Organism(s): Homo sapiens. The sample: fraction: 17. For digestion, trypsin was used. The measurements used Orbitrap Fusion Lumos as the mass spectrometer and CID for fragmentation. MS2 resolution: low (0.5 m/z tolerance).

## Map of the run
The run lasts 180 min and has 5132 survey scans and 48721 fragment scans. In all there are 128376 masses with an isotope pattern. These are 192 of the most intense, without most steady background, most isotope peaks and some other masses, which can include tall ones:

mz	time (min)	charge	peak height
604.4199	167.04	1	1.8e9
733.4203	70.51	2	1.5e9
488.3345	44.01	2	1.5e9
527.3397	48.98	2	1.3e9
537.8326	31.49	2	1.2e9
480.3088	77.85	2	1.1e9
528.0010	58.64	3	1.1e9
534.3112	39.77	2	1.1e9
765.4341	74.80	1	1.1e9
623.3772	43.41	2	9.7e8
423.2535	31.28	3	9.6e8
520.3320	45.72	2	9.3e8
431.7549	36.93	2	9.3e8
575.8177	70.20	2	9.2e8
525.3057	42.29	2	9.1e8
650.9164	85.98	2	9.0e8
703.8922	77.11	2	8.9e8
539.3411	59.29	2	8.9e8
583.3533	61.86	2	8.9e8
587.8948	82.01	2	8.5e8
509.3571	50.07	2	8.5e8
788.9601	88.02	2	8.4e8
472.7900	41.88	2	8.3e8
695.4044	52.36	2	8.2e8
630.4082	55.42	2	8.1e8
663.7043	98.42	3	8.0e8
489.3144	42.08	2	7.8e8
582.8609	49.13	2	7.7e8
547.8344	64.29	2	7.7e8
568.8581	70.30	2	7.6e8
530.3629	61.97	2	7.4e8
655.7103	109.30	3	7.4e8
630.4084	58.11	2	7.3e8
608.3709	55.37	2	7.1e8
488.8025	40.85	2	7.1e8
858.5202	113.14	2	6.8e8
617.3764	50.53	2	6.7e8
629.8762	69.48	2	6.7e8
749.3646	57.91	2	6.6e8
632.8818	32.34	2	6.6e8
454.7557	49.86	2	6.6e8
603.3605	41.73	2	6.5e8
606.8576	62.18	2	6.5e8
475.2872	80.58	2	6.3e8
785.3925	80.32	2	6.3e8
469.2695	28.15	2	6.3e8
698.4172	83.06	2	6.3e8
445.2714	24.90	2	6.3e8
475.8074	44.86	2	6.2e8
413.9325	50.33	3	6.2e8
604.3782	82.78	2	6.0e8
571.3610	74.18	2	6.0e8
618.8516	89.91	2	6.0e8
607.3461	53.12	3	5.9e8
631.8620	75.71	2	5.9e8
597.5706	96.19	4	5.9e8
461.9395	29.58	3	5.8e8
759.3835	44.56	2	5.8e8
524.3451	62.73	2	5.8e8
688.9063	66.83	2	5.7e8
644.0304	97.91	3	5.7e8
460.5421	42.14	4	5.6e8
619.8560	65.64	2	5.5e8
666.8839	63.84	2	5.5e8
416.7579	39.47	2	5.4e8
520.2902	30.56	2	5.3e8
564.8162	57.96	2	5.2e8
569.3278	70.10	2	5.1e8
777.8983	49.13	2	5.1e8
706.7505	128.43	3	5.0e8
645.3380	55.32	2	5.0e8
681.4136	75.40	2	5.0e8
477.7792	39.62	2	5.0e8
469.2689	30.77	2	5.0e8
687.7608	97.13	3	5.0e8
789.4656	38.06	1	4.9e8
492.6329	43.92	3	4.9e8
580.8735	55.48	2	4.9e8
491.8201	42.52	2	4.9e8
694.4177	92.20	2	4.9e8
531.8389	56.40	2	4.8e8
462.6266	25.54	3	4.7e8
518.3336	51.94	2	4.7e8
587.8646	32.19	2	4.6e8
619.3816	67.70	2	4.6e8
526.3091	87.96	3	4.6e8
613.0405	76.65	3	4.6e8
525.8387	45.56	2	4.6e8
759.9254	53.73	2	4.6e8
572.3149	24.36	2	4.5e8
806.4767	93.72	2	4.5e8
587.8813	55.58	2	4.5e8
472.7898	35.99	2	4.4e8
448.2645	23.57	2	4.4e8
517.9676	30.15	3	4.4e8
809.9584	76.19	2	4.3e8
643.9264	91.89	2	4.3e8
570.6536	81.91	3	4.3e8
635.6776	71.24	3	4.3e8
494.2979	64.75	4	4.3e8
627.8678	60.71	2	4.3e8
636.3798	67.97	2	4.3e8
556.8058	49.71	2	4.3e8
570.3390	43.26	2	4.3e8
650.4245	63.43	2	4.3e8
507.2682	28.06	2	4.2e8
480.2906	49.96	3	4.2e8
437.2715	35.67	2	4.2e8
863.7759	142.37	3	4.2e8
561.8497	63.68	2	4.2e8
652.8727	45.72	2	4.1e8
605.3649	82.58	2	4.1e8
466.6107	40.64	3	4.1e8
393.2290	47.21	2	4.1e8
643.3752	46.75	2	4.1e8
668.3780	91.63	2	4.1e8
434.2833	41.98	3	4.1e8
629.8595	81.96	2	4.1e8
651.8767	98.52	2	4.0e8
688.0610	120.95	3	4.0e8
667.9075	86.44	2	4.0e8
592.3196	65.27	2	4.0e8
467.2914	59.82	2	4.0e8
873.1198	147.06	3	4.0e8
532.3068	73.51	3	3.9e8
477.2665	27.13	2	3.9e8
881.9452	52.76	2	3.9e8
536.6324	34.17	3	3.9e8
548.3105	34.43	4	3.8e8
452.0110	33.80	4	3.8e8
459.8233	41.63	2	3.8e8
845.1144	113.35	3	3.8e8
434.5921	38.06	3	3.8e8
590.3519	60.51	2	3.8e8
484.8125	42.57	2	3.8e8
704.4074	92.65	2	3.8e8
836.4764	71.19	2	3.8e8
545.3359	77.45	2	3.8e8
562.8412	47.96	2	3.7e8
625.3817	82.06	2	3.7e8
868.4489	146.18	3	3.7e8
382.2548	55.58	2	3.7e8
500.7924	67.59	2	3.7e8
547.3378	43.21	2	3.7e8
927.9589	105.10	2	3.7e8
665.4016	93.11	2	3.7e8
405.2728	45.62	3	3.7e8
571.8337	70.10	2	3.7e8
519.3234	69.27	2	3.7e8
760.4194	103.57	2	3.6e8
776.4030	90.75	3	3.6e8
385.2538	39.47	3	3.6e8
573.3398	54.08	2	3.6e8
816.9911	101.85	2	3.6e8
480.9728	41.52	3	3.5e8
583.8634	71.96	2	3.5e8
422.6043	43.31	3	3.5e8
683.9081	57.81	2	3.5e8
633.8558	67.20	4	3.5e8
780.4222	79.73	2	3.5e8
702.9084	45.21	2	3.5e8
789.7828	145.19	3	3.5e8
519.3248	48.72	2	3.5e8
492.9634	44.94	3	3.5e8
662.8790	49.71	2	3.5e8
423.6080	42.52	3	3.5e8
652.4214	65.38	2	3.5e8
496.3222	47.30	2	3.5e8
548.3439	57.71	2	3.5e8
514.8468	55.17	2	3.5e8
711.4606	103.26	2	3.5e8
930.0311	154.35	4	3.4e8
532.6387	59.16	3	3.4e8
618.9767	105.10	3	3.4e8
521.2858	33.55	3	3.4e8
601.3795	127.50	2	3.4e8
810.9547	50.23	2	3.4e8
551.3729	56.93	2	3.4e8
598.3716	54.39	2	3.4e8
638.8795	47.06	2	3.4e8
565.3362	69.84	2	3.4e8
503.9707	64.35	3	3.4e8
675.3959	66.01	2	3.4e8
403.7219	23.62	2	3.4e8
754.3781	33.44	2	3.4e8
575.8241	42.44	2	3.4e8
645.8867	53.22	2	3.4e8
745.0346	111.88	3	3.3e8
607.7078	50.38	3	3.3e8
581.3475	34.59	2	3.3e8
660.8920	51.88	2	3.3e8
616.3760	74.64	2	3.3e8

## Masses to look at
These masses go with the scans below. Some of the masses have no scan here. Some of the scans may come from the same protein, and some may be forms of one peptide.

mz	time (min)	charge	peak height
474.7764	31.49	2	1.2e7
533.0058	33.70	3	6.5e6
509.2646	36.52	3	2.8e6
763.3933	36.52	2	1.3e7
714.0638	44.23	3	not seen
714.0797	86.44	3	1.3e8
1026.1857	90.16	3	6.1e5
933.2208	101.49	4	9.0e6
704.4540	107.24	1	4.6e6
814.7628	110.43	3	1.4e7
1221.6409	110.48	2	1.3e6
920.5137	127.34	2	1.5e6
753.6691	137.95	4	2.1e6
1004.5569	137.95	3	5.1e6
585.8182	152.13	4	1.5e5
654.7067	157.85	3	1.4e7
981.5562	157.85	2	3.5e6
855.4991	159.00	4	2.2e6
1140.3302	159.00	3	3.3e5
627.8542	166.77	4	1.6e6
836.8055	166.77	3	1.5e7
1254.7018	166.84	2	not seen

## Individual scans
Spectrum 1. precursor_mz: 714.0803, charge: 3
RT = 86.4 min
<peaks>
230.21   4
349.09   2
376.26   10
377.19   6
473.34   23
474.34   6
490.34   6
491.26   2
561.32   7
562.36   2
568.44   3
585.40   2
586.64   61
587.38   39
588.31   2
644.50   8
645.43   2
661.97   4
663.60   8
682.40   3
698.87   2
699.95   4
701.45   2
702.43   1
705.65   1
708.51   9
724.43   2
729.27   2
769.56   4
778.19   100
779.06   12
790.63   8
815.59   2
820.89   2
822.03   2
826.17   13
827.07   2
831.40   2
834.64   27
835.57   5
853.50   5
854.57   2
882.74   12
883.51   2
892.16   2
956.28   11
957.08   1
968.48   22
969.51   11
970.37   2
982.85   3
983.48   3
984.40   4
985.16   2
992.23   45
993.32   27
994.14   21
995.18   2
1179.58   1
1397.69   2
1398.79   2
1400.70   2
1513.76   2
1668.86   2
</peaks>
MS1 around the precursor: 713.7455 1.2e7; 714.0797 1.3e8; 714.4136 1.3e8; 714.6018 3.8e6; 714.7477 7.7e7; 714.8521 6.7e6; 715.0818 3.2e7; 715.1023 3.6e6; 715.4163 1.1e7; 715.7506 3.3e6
Proposed sequence: (tmt)-AQRVNSTTEANIHLK(tmt) (0.25); alternatively (tmt)-FLAPYTTFSRIHTK(tmt) (0.05)
The evidence is split between these peptides.
Protein: Protein moonraker (KIAA0753, Q2KHM9), if the peptide is right
Fragment matches for the first candidate:
376.26: y(1)
568.44: b(3)-NH3
585.40: b(3)
644.50: b(10) 2+
708.51: precursor-H2O 3+
729.27: y(11) 2+
769.56: y(12)-H2O 2+
778.19: y(12) 2+
826.17: b(13) 2+
853.50: y(5)
854.57: y(5) M+1
882.74: b(14) 2+
968.48: b(7)-H2O
969.51: b(7)-H2O M+1

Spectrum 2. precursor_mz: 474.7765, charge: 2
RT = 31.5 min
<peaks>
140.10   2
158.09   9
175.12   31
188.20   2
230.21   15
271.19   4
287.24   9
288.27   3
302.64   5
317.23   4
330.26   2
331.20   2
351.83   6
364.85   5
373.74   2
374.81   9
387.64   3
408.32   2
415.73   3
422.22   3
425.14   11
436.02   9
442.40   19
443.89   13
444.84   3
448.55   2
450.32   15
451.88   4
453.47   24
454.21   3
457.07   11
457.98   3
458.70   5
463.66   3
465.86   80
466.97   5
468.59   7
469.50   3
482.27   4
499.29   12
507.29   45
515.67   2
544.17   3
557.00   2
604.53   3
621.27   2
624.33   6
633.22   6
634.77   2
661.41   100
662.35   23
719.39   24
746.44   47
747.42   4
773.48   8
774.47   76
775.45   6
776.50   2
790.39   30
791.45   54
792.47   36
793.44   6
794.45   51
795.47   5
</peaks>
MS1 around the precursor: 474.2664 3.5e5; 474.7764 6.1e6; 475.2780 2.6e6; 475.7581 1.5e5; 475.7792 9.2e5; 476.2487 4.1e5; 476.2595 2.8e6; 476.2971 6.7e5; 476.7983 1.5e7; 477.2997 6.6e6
Proposed sequence: (tmt)-GYGPGIR (0.99)
Protein: AP-4 complex subunit mu-1 (AP4M1, O00189)
Fragment matches:
158.09: y(1)-NH3
175.12: y(1)
271.19: y(2)-NH3
287.24: b(1)
288.27: y(2)
422.22: a(2)
442.40: y(4)
450.32: b(2)
465.86: precursor-H2O 2+
482.27: y(5)-NH3
499.29: y(5)
507.29: b(3)
661.41: b(5)
662.35: y(6)
774.47: b(6)
775.45: b(6) M+1

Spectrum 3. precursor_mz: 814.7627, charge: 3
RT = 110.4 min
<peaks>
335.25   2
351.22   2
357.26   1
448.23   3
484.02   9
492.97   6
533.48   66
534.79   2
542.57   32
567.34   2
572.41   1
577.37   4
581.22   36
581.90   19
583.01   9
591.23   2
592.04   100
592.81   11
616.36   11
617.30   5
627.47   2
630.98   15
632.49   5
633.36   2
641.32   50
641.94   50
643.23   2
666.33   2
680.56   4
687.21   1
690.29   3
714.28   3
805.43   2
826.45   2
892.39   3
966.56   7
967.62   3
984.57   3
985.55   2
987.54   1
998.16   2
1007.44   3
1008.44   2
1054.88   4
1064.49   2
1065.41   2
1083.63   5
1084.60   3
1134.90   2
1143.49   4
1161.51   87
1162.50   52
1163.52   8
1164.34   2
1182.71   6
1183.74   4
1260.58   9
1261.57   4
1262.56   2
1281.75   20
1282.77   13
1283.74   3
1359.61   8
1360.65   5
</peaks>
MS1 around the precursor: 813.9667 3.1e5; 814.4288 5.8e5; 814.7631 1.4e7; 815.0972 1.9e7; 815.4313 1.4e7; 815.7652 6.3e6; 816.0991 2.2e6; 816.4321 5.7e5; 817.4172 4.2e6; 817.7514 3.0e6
Proposed sequence: (tmt)-EASVPLGTVVVPGDSDLELC(cam)R (0.99)
Protein: Diacylglycerol kinase zeta (DGKZ, Q13574)
Fragment matches:
335.25: y(2)
448.23: y(3)
542.57: b(9) 2+
577.37: y(4)
581.22: y(10) 2+
592.04: b(10) 2+
616.36: b(4)
617.30: b(4) M+1
630.98: y(11) 2+
632.49: b(11)-H2O 2+
641.32: b(11) 2+
680.56: y(12) 2+
690.29: y(5)
826.45: b(6)
892.39: y(7)
966.56: b(8)-H2O
967.62: b(8)-H2O M+1
984.57: b(8)
985.55: b(8) M+1
1007.44: y(8)
1008.44: y(8) M+1
1064.49: y(9)
1065.41: y(9) M+1
1083.63: b(9)
1084.60: b(9) M+1
1143.49: y(10)-H2O
1161.51: y(10)
1162.50: y(10) M+1
1182.71: b(10)
1183.74: b(10) M+1
1260.58: y(11)
1261.57: y(11) M+1
1281.75: b(11)
1282.77: b(11) M+1
1359.61: y(12)
1360.65: y(12) M+1

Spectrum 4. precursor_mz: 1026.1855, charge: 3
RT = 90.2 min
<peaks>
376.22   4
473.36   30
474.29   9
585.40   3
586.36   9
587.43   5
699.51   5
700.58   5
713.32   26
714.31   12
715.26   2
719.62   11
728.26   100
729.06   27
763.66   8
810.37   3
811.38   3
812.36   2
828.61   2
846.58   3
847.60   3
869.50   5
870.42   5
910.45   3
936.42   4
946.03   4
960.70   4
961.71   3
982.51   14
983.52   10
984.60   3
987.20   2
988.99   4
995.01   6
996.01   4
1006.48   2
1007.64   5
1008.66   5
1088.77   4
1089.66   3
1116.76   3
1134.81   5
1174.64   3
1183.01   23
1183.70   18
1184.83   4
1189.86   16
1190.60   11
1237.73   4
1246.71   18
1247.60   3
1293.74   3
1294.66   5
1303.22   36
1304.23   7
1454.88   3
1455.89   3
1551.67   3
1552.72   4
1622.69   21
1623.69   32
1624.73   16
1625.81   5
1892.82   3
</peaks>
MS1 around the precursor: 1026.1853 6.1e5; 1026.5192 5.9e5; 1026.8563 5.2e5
Proposed sequence: (ac)-AEGERQPPPDSSEEAPPATQNFIIPK(tmt) (0.99)
Protein: Serine/threonine-protein phosphatase 2A activator (PTPA, Q15257)
Fragment matches:
376.22: y(1)
473.36: y(2)
474.29: y(2) M+1
585.40: b(5)
586.36: y(3)
699.51: y(4)
713.32: b(6)
714.31: b(6) M+1
728.26: y(11) 2+
763.66: y(12) 2+
810.37: b(7)
846.58: y(5)
960.70: y(6)
961.71: y(6) M+1
982.51: y(25)-H2O 3+
995.01: b(19) 2+
1088.77: y(7)
1089.66: y(7) M+1
1183.01: y(20) 2+
1189.86: y(8) or b(22) 2+
1246.71: y(21) 2+
1454.88: y(11)
1455.89: y(11) M+1
1551.67: b(14)
1622.69: b(15)

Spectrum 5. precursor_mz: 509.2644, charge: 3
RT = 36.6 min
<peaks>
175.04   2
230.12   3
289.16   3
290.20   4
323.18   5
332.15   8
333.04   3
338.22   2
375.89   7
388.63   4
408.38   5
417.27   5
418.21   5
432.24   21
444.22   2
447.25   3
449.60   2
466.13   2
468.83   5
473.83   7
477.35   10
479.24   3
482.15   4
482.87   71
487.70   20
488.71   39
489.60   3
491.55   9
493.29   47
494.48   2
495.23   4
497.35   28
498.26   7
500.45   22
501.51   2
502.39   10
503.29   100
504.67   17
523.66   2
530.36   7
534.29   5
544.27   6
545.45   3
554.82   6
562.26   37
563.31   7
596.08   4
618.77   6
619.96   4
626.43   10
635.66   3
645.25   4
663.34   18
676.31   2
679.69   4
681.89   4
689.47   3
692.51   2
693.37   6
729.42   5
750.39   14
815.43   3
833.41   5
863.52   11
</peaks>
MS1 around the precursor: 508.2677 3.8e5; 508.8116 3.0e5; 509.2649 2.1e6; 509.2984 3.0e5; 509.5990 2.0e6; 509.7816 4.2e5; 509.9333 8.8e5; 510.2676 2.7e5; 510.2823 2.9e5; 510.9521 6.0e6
Proposed sequence: (tmt)-AQTYGLTGSQDR (0.99)
Protein: Ubiquitin-like modifier-activating enzyme 1 (UBA1, P22314)
Fragment matches:
175.04: y(1)
290.20: y(2)
332.15: y(6) 2+
417.27: y(8) 2+
418.21: y(3)
432.24: b(6) 2+
482.87: b(7) 2+
502.39: a(3) or b(8)-H2O 2+
503.29: precursor-H2O 3+
530.36: b(3)
544.27: y(5)-H2O
554.82: b(9) 2+
562.26: y(5)
563.31: y(5) M+1
663.34: y(6)
693.37: b(4)
750.39: b(5)
833.41: y(8)
863.52: b(6)

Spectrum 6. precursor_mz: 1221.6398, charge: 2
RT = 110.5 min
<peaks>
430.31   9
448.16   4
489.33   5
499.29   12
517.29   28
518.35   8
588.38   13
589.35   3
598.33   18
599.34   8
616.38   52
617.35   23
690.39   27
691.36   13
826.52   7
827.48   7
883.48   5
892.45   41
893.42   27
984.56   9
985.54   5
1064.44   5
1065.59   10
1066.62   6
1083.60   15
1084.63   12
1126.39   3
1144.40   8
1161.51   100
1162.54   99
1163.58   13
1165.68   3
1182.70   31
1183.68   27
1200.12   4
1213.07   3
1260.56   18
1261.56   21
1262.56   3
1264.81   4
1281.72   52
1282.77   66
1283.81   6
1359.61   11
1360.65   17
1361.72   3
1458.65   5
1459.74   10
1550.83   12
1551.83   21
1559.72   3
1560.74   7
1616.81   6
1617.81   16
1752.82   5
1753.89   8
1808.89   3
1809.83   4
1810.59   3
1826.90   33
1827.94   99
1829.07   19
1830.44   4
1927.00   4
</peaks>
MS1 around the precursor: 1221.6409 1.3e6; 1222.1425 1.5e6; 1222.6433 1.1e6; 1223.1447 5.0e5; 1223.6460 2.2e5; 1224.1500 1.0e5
Same neutral mass as scan 3, at another charge and at about the same time. The peaks in common include scan 3's b(11), y(3), y(5), y(7), y(9), y(10), y(11) and y(12).
Proposed sequence: (tmt)-EASVPLGTVVVPGDSDLELC(cam)R (0.99)
Protein: Diacylglycerol kinase zeta (DGKZ, Q13574)
Fragment matches:
430.31: b(2)
448.16: y(3)
489.33: a(3)
499.29: b(3)-H2O
517.29: b(3)
518.35: b(3) M+1
588.38: a(4)
598.33: b(4)-H2O
616.38: b(4)
617.35: b(4) M+1
690.39: y(5)
691.36: y(5) M+1
826.52: b(6)
883.48: b(7)
892.45: y(7)
893.42: y(7) M+1
984.56: b(8)
985.54: b(8) M+1
1064.44: y(9)
1065.59: b(9)-H2O
1083.60: b(9)
1084.63: b(9) M+1
1144.40: y(10)-NH3
1161.51: y(10)
1165.68: b(10)-NH3
1182.70: b(10)
1183.68: b(10) M+1
1260.56: y(11)
1281.72: b(11)
1359.61: y(12)
1458.65: y(13)
1550.83: b(14)
1559.72: y(14)
1616.81: y(15)
1752.82: b(16)
1808.89: y(17)-H2O
1826.90: y(17)

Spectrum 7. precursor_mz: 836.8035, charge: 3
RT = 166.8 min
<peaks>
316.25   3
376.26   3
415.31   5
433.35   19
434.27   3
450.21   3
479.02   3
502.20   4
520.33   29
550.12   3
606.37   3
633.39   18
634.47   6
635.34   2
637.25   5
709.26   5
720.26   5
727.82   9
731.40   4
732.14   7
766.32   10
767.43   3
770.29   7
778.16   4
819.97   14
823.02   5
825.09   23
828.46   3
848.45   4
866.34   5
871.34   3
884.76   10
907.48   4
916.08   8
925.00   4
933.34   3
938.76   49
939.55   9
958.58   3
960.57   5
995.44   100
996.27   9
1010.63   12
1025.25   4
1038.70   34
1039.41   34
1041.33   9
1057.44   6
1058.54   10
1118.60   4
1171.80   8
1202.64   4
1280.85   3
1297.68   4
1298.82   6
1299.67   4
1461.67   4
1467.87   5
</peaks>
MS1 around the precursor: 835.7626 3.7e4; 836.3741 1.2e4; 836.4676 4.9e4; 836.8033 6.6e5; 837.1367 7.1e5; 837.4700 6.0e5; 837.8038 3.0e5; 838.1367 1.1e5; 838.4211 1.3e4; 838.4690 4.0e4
Proposed sequence: (tmt)-IQDALSTVLQYAEDVLSGK(tmt) (0.99)
Protein: Eukaryotic translation initiation factor 3 subunit F (EIF3F, O00303)
Fragment matches:
376.26: y(1)
433.35: y(2)
434.27: y(2) M+1
520.33: y(3)
633.39: y(4)
634.47: y(4) M+1
731.40: b(11) 2+
770.29: b(5)
938.76: b(15) 2+
995.44: b(16) 2+
1010.63: y(17)-H2O 2+
1038.70: b(17) 2+
1039.41: b(8)-H2O
1057.44: b(8)
1058.54: b(18)-H2O 2+ or b(18)-NH3 2+
1298.82: b(10)
1299.67: b(10) M+1
1461.67: b(11)

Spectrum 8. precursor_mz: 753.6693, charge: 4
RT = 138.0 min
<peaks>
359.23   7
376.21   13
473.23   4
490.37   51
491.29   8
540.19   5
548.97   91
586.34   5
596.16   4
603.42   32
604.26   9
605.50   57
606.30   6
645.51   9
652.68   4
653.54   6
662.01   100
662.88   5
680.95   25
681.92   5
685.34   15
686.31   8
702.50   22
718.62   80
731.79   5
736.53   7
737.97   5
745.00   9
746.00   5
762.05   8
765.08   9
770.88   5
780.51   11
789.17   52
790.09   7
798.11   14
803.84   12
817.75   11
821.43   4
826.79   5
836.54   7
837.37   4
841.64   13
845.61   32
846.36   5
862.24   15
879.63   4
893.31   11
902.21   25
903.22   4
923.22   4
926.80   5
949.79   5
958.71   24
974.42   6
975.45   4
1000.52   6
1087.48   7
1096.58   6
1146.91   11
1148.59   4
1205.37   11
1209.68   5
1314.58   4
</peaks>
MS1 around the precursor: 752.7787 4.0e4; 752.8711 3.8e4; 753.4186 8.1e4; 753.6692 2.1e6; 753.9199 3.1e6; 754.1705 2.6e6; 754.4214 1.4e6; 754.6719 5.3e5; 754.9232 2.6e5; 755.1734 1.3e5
Proposed sequence: (tmt)-EPQTPTNVIILSEAEEESLVLNK(tmt) (0.99)
Protein: Nuclear pore complex protein Nup88 (NUP88, Q99567)
Fragment matches:
376.21: y(1)
490.37: y(2)
491.29: y(2) M+1
548.97: b(8) 2+
586.34: y(3)-NH3
603.42: y(3)
604.26: y(3) M+1
605.50: b(9) 2+
645.51: y(9) 2+
662.01: b(10) 2+
680.95: y(10) 2+
685.34: b(4)
686.31: b(4) M+1
702.50: y(4)
718.62: b(11) 2+
762.05: b(12) 2+
789.17: y(12) 2+
845.61: y(13) 2+
862.24: b(14) 2+
902.21: y(14) 2+
958.71: y(15) 2+
1096.58: b(8)
1205.37: b(20) 2+
1209.68: b(9)

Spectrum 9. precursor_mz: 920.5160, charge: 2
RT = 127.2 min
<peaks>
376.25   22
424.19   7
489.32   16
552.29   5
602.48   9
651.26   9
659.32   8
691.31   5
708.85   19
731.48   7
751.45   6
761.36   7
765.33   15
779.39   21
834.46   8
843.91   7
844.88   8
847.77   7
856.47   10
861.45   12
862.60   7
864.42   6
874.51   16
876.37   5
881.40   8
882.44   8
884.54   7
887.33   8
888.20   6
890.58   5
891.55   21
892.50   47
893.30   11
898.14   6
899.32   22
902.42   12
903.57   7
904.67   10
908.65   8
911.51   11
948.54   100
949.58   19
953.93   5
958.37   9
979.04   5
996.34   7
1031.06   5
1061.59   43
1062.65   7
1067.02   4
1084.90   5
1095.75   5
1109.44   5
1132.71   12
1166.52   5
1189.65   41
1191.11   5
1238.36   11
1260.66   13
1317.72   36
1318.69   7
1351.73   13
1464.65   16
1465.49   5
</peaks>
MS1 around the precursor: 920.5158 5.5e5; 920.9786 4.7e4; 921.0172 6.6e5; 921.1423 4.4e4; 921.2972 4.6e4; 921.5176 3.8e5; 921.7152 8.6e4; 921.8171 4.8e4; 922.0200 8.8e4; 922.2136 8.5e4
Proposed sequence: YFLVGAGAIGC(cam)ELLK(tmt) (0.99)
Protein: Ubiquitin-like modifier-activating enzyme 1 (UBA1, P22314)
Fragment matches:
376.25: y(1)
424.19: b(3)
489.32: y(2)
552.29: a(5)
602.48: y(3)
651.26: b(6)
659.32: y(11) 2+
691.31: b(7)-NH3
708.85: y(12) 2+
731.48: y(4)
751.45: a(8)
761.36: b(8)-H2O
765.33: y(13) 2+
779.39: b(8)
864.42: a(9)
874.51: y(5)-NH3 or b(9)-H2O
891.55: y(5)
892.50: b(9)
911.51: precursor-H2O 2+
948.54: y(6)
1061.59: y(7)
1062.65: y(7) M+1
1109.44: b(11)
1132.71: y(8)
1189.65: y(9)
1260.66: y(10)
1317.72: y(11)
1318.69: y(11) M+1
1351.73: b(13)
1464.65: b(14)
1465.49: b(14) M+1

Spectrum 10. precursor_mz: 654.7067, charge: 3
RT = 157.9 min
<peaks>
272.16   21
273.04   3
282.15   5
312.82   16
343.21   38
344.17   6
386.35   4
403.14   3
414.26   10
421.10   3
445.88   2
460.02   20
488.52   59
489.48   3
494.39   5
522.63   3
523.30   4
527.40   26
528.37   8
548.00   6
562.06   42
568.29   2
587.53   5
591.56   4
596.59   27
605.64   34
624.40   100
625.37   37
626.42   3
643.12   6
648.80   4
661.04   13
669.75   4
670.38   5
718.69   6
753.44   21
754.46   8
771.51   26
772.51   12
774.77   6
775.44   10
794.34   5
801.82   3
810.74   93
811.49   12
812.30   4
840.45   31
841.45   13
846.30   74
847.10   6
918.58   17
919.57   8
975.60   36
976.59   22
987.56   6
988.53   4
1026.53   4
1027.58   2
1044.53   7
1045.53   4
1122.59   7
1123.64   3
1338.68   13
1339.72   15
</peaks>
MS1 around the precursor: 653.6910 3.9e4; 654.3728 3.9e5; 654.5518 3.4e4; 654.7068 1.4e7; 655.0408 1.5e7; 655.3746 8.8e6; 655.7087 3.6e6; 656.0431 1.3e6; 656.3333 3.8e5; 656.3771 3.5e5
Proposed sequence: (tmt)-LALPFFGFSEPLAAPR (0.99)
Protein: Ubiquitin-like modifier-activating enzyme 1 (UBA1, P22314)
Fragment matches:
272.16: y(2)
312.82: y(6) 2+ or b(4) 2+
343.21: y(3) or b(1)
386.35: a(2)
414.26: y(4) or b(2)
460.02: b(6) 2+
488.52: b(7) 2+
494.39: y(9) 2+
527.40: b(3) or y(5)
562.06: b(8) 2+
596.59: y(11) 2+ or b(9)-H2O 2+
605.64: b(9) 2+
624.40: y(6) or b(4)
661.04: b(10)-H2O 2+ or y(12)-H2O 2+
753.44: y(7)
754.46: y(7) M+1
771.51: b(5)
772.51: b(5) M+1
810.74: y(15) 2+ or b(13) 2+
840.45: y(8)
841.45: y(8) M+1
846.30: b(14) 2+
918.58: b(6)
919.57: b(6) M+1
975.60: b(7)
976.59: b(7) M+1
987.56: y(9)
988.53: y(9) M+1
1026.53: y(10)-H2O
1027.58: y(10)-H2O M+1
1044.53: y(10)
1045.53: y(10) M+1
1122.59: b(8)
1123.64: b(8) M+1
1338.68: y(12) or b(10)

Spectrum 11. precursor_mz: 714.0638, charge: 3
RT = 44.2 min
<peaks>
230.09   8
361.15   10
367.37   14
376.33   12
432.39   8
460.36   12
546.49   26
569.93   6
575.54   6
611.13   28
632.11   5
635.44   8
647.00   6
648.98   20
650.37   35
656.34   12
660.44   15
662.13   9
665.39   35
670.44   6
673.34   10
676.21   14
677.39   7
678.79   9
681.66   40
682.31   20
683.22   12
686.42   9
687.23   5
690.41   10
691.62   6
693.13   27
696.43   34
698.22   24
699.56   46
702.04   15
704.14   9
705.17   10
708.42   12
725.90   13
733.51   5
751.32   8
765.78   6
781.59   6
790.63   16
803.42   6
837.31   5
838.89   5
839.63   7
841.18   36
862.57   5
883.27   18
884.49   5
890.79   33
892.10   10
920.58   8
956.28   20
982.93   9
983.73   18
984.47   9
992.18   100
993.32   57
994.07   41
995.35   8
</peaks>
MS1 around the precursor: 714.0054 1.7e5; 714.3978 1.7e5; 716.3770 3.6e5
Proposed sequence: (tmt)-MVTETEETQEK(tmt)K(tmt) (0.99)
Protein: Splicing regulator SDE2 (SDE2, Q6IQ49)
Fragment matches:
361.15: b(1)
367.37: y(2) 2+
376.33: y(1)
460.36: b(2)
546.49: y(5) 2+
611.13: y(6) 2+
690.41: b(4)
708.42: precursor-H2O 3+
725.90: y(8) 2+
733.51: y(2)
781.59: y(9)-H2O 2+
790.63: y(9) 2+
841.18: y(10) 2+
862.57: y(3)
883.27: b(11) 2+
890.79: y(11) 2+
920.58: b(6)

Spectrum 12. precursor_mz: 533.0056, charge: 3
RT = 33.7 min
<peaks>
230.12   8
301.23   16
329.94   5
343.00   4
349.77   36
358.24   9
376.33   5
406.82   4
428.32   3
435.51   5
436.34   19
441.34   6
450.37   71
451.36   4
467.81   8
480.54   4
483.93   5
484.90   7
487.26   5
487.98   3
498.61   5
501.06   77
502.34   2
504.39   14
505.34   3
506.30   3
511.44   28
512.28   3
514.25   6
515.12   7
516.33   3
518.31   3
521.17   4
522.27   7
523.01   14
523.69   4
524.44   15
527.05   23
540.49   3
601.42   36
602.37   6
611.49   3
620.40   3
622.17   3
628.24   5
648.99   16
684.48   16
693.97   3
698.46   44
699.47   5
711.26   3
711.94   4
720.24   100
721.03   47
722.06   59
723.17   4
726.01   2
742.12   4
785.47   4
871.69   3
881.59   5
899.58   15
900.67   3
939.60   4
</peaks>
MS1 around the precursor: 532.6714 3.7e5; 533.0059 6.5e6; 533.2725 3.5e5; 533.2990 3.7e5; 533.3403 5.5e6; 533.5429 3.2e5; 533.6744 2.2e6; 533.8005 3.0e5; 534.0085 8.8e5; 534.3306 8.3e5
Proposed sequence: (tmt)-AK(tmt)GPSPPGAK(tmt) (0.99)
Protein: ATPase WRNIP1 (WRNIP1, Q96S55)
Fragment matches:
301.23: b(1)
349.77: y(5) 2+
358.24: y(1)-H2O or b(3) 2+
376.33: y(1)
450.37: b(5) 2+
504.39: y(3)
505.34: y(3) M+1
527.05: precursor-H2O 3+
601.42: y(4)
611.49: b(9) 2+
648.99: y(9) 2+
698.46: y(5)
699.47: y(5) M+1
785.47: y(6)
881.59: b(5)-H2O
899.58: b(5)
900.67: b(5) M+1
939.60: y(8)

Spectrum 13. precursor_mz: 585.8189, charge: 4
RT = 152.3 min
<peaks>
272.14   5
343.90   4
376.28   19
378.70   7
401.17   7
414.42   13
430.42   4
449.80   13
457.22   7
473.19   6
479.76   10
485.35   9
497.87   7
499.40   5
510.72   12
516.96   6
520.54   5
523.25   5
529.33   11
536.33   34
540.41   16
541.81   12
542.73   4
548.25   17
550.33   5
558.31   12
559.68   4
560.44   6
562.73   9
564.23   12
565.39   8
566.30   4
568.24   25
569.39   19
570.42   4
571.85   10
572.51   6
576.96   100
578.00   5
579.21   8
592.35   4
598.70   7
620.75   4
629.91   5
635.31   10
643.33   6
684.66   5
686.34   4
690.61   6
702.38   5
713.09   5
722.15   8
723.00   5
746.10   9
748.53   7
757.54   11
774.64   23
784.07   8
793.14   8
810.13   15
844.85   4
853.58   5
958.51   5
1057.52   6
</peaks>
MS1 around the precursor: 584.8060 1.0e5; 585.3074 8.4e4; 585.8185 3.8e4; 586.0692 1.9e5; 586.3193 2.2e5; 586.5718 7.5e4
Proposed sequence: (tmt)-GAVDALAAALAHISGASSFEPR (0.99)
Protein: ATP-dependent RNA helicase DDX50 (DDX50, Q9BQ39)
Fragment matches:
272.14: y(2)
401.17: y(3)
449.80: b(8) 2+
457.22: b(3)
485.35: b(9) 2+
541.81: b(10) 2+
548.25: y(4)
568.24: b(11)-H2O 2+
576.96: b(11) 2+
629.91: y(12) 2+
635.31: y(5)
643.33: b(5)
686.34: y(13) 2+
702.38: b(13) 2+
746.10: b(14) 2+
757.54: y(15) 2+
774.64: b(15) 2+
793.14: y(7) or y(16) 2+
810.13: b(16) 2+
853.58: b(17) 2+

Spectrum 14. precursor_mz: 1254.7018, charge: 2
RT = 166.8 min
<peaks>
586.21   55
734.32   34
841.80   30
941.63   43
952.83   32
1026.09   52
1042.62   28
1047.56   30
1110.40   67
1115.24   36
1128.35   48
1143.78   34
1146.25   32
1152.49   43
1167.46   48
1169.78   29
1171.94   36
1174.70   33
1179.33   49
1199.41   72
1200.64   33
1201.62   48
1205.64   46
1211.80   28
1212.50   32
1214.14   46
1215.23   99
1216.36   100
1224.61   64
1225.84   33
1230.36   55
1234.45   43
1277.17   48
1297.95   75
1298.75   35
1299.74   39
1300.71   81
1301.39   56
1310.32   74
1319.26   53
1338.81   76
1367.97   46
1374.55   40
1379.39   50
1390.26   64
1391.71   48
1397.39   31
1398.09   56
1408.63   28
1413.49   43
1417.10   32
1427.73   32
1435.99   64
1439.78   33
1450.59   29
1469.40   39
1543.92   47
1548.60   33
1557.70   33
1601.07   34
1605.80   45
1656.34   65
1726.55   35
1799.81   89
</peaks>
Proposed sequence: (tmt)-IQDALSTVLQYAEDVLSGK(tmt) (0.60); alternatively (tmt)-IYLHGRQLSVSRHEAFPLR (0.15)
The evidence is split between these peptides.
Protein: Eukaryotic translation initiation factor 3 subunit F (EIF3F, O00303), if the peptide is right
Fragment matches for the first candidate:
586.21: b(3)
1047.56: y(8)
1338.81: y(10)

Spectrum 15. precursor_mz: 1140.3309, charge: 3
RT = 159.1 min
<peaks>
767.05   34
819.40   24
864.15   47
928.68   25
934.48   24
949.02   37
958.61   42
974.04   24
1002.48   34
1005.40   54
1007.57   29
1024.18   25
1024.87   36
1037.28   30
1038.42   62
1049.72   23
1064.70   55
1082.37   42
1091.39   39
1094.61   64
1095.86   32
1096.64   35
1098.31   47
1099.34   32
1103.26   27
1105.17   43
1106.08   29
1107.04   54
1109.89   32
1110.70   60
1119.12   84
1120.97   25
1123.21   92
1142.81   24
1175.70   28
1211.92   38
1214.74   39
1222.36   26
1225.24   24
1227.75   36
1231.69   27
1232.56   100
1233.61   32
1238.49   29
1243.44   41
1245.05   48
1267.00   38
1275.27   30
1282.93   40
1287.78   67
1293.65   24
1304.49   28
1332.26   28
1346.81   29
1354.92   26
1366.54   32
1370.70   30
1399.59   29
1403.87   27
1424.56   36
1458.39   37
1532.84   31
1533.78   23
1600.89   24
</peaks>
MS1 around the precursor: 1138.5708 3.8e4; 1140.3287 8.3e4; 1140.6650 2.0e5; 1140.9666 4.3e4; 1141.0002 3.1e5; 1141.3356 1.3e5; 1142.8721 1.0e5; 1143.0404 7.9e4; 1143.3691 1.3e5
Proposed sequence: (tmt)-K(tmt)LAYVAAGDLAPINAFIGGLAAQEVMK(tmt) (0.90)
Protein: Ubiquitin-like modifier-activating enzyme 1 (UBA1, P22314)
Fragment matches:
928.68: b(14) 2+
934.48: y(6) or b(4)
1005.40: y(7)
1175.70: b(7) or y(9)
1232.56: y(10)
1233.61: y(10) M+1
1243.44: b(21) 2+ or y(23) 2+
1600.89: a(12)

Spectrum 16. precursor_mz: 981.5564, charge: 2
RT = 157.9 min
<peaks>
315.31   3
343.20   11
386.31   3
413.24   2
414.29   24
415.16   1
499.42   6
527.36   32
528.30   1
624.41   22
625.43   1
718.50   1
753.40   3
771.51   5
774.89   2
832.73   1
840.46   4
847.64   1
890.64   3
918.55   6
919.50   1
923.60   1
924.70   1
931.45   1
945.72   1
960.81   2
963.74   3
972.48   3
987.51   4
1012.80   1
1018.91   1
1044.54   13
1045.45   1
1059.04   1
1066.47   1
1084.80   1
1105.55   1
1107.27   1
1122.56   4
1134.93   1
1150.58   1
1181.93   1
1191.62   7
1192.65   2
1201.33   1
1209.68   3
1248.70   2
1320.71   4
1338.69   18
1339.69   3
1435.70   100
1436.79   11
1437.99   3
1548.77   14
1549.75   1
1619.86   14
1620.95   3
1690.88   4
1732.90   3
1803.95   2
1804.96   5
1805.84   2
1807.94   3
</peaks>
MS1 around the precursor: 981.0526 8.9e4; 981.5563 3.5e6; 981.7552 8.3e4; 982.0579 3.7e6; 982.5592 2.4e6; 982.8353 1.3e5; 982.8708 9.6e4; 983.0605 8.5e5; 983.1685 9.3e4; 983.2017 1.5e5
The same neutral mass as scan 10, at another charge and at about the same time. Shared peaks include scan 10's b(5), b(6), b(8), y(8), y(9) and y(10).
Proposed sequence: (tmt)-LALPFFGFSEPLAAPR (0.99)
Protein: Ubiquitin-like modifier-activating enzyme 1 (UBA1, P22314)
Fragment matches:
315.31: a(1)
343.20: y(3) or b(1)
386.31: a(2)
414.29: b(2) or y(4)
499.42: a(3)
527.36: y(5) or b(3)
624.41: y(6) or b(4)
771.51: b(5)
840.46: y(8)
890.64: a(6)
918.55: b(6)
919.50: b(6) M+1
972.48: precursor-H2O 2+
987.51: y(9)
1044.54: y(10)
1045.45: y(10) M+1
1122.56: b(8)
1209.68: b(9)
1338.69: y(12) or b(10)
1435.70: y(13)
1436.79: y(13) M+1
1548.77: y(14)
1549.75: y(14) M+1
1619.86: y(15) or b(13)
1690.88: b(14)

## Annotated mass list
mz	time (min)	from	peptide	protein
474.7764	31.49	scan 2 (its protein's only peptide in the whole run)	(tmt)-GYGPGIR	AP4M1 (rests on one peptide)
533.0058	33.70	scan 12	(tmt)-AK(tmt)GPSPPGAK(tmt)	WRNIP1
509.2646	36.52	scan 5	(tmt)-AQTYGLTGSQDR	UBA1
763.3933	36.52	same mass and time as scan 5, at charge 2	(tmt)-AQTYGLTGSQDR	UBA1
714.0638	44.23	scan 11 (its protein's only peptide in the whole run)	(tmt)-MVTETEETQEK(tmt)K(tmt)	SDE2 (rests on one peptide)
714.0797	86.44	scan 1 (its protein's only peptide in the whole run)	(tmt)-AQRVNSTTEANIHLK(tmt) (only a guess)	KIAA0753, if the peptide is right (rests on one peptide)
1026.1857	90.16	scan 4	(ac)-AEGERQPPPDSSEEAPPATQNFIIPK(tmt)	PTPA
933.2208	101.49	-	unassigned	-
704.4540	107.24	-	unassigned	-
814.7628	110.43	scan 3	(tmt)-EASVPLGTVVVPGDSDLELC(cam)R	DGKZ
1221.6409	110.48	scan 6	(tmt)-EASVPLGTVVVPGDSDLELC(cam)R	DGKZ
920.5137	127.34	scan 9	YFLVGAGAIGC(cam)ELLK(tmt)	UBA1
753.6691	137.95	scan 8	(tmt)-EPQTPTNVIILSEAEEESLVLNK(tmt)	NUP88
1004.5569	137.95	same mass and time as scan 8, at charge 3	(tmt)-EPQTPTNVIILSEAEEESLVLNK(tmt)	NUP88
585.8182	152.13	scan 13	(tmt)-GAVDALAAALAHISGASSFEPR	DDX50
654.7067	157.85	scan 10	(tmt)-LALPFFGFSEPLAAPR	UBA1
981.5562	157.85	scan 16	(tmt)-LALPFFGFSEPLAAPR	UBA1
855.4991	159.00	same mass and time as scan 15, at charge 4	(tmt)-K(tmt)LAYVAAGDLAPINAFIGGLAAQEVMK(tmt)	UBA1
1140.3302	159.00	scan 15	(tmt)-K(tmt)LAYVAAGDLAPINAFIGGLAAQEVMK(tmt)	UBA1
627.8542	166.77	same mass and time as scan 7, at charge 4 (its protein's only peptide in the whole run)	(tmt)-IQDALSTVLQYAEDVLSGK(tmt)	EIF3F (rests on one peptide)
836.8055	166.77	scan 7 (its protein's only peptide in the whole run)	(tmt)-IQDALSTVLQYAEDVLSGK(tmt)	EIF3F (rests on one peptide)
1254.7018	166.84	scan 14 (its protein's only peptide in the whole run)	(tmt)-IQDALSTVLQYAEDVLSGK(tmt) (uncertain)	EIF3F, if the peptide is right (rests on one peptide)

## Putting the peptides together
- Scans 5, 9, 10, 15 and 16: 4 peptides of Ubiquitin-like modifier-activating enzyme 1 (UBA1, P22314). These scans cover residues 385-411, 471-485, 773-784 and 929-944 of its 1058 residues.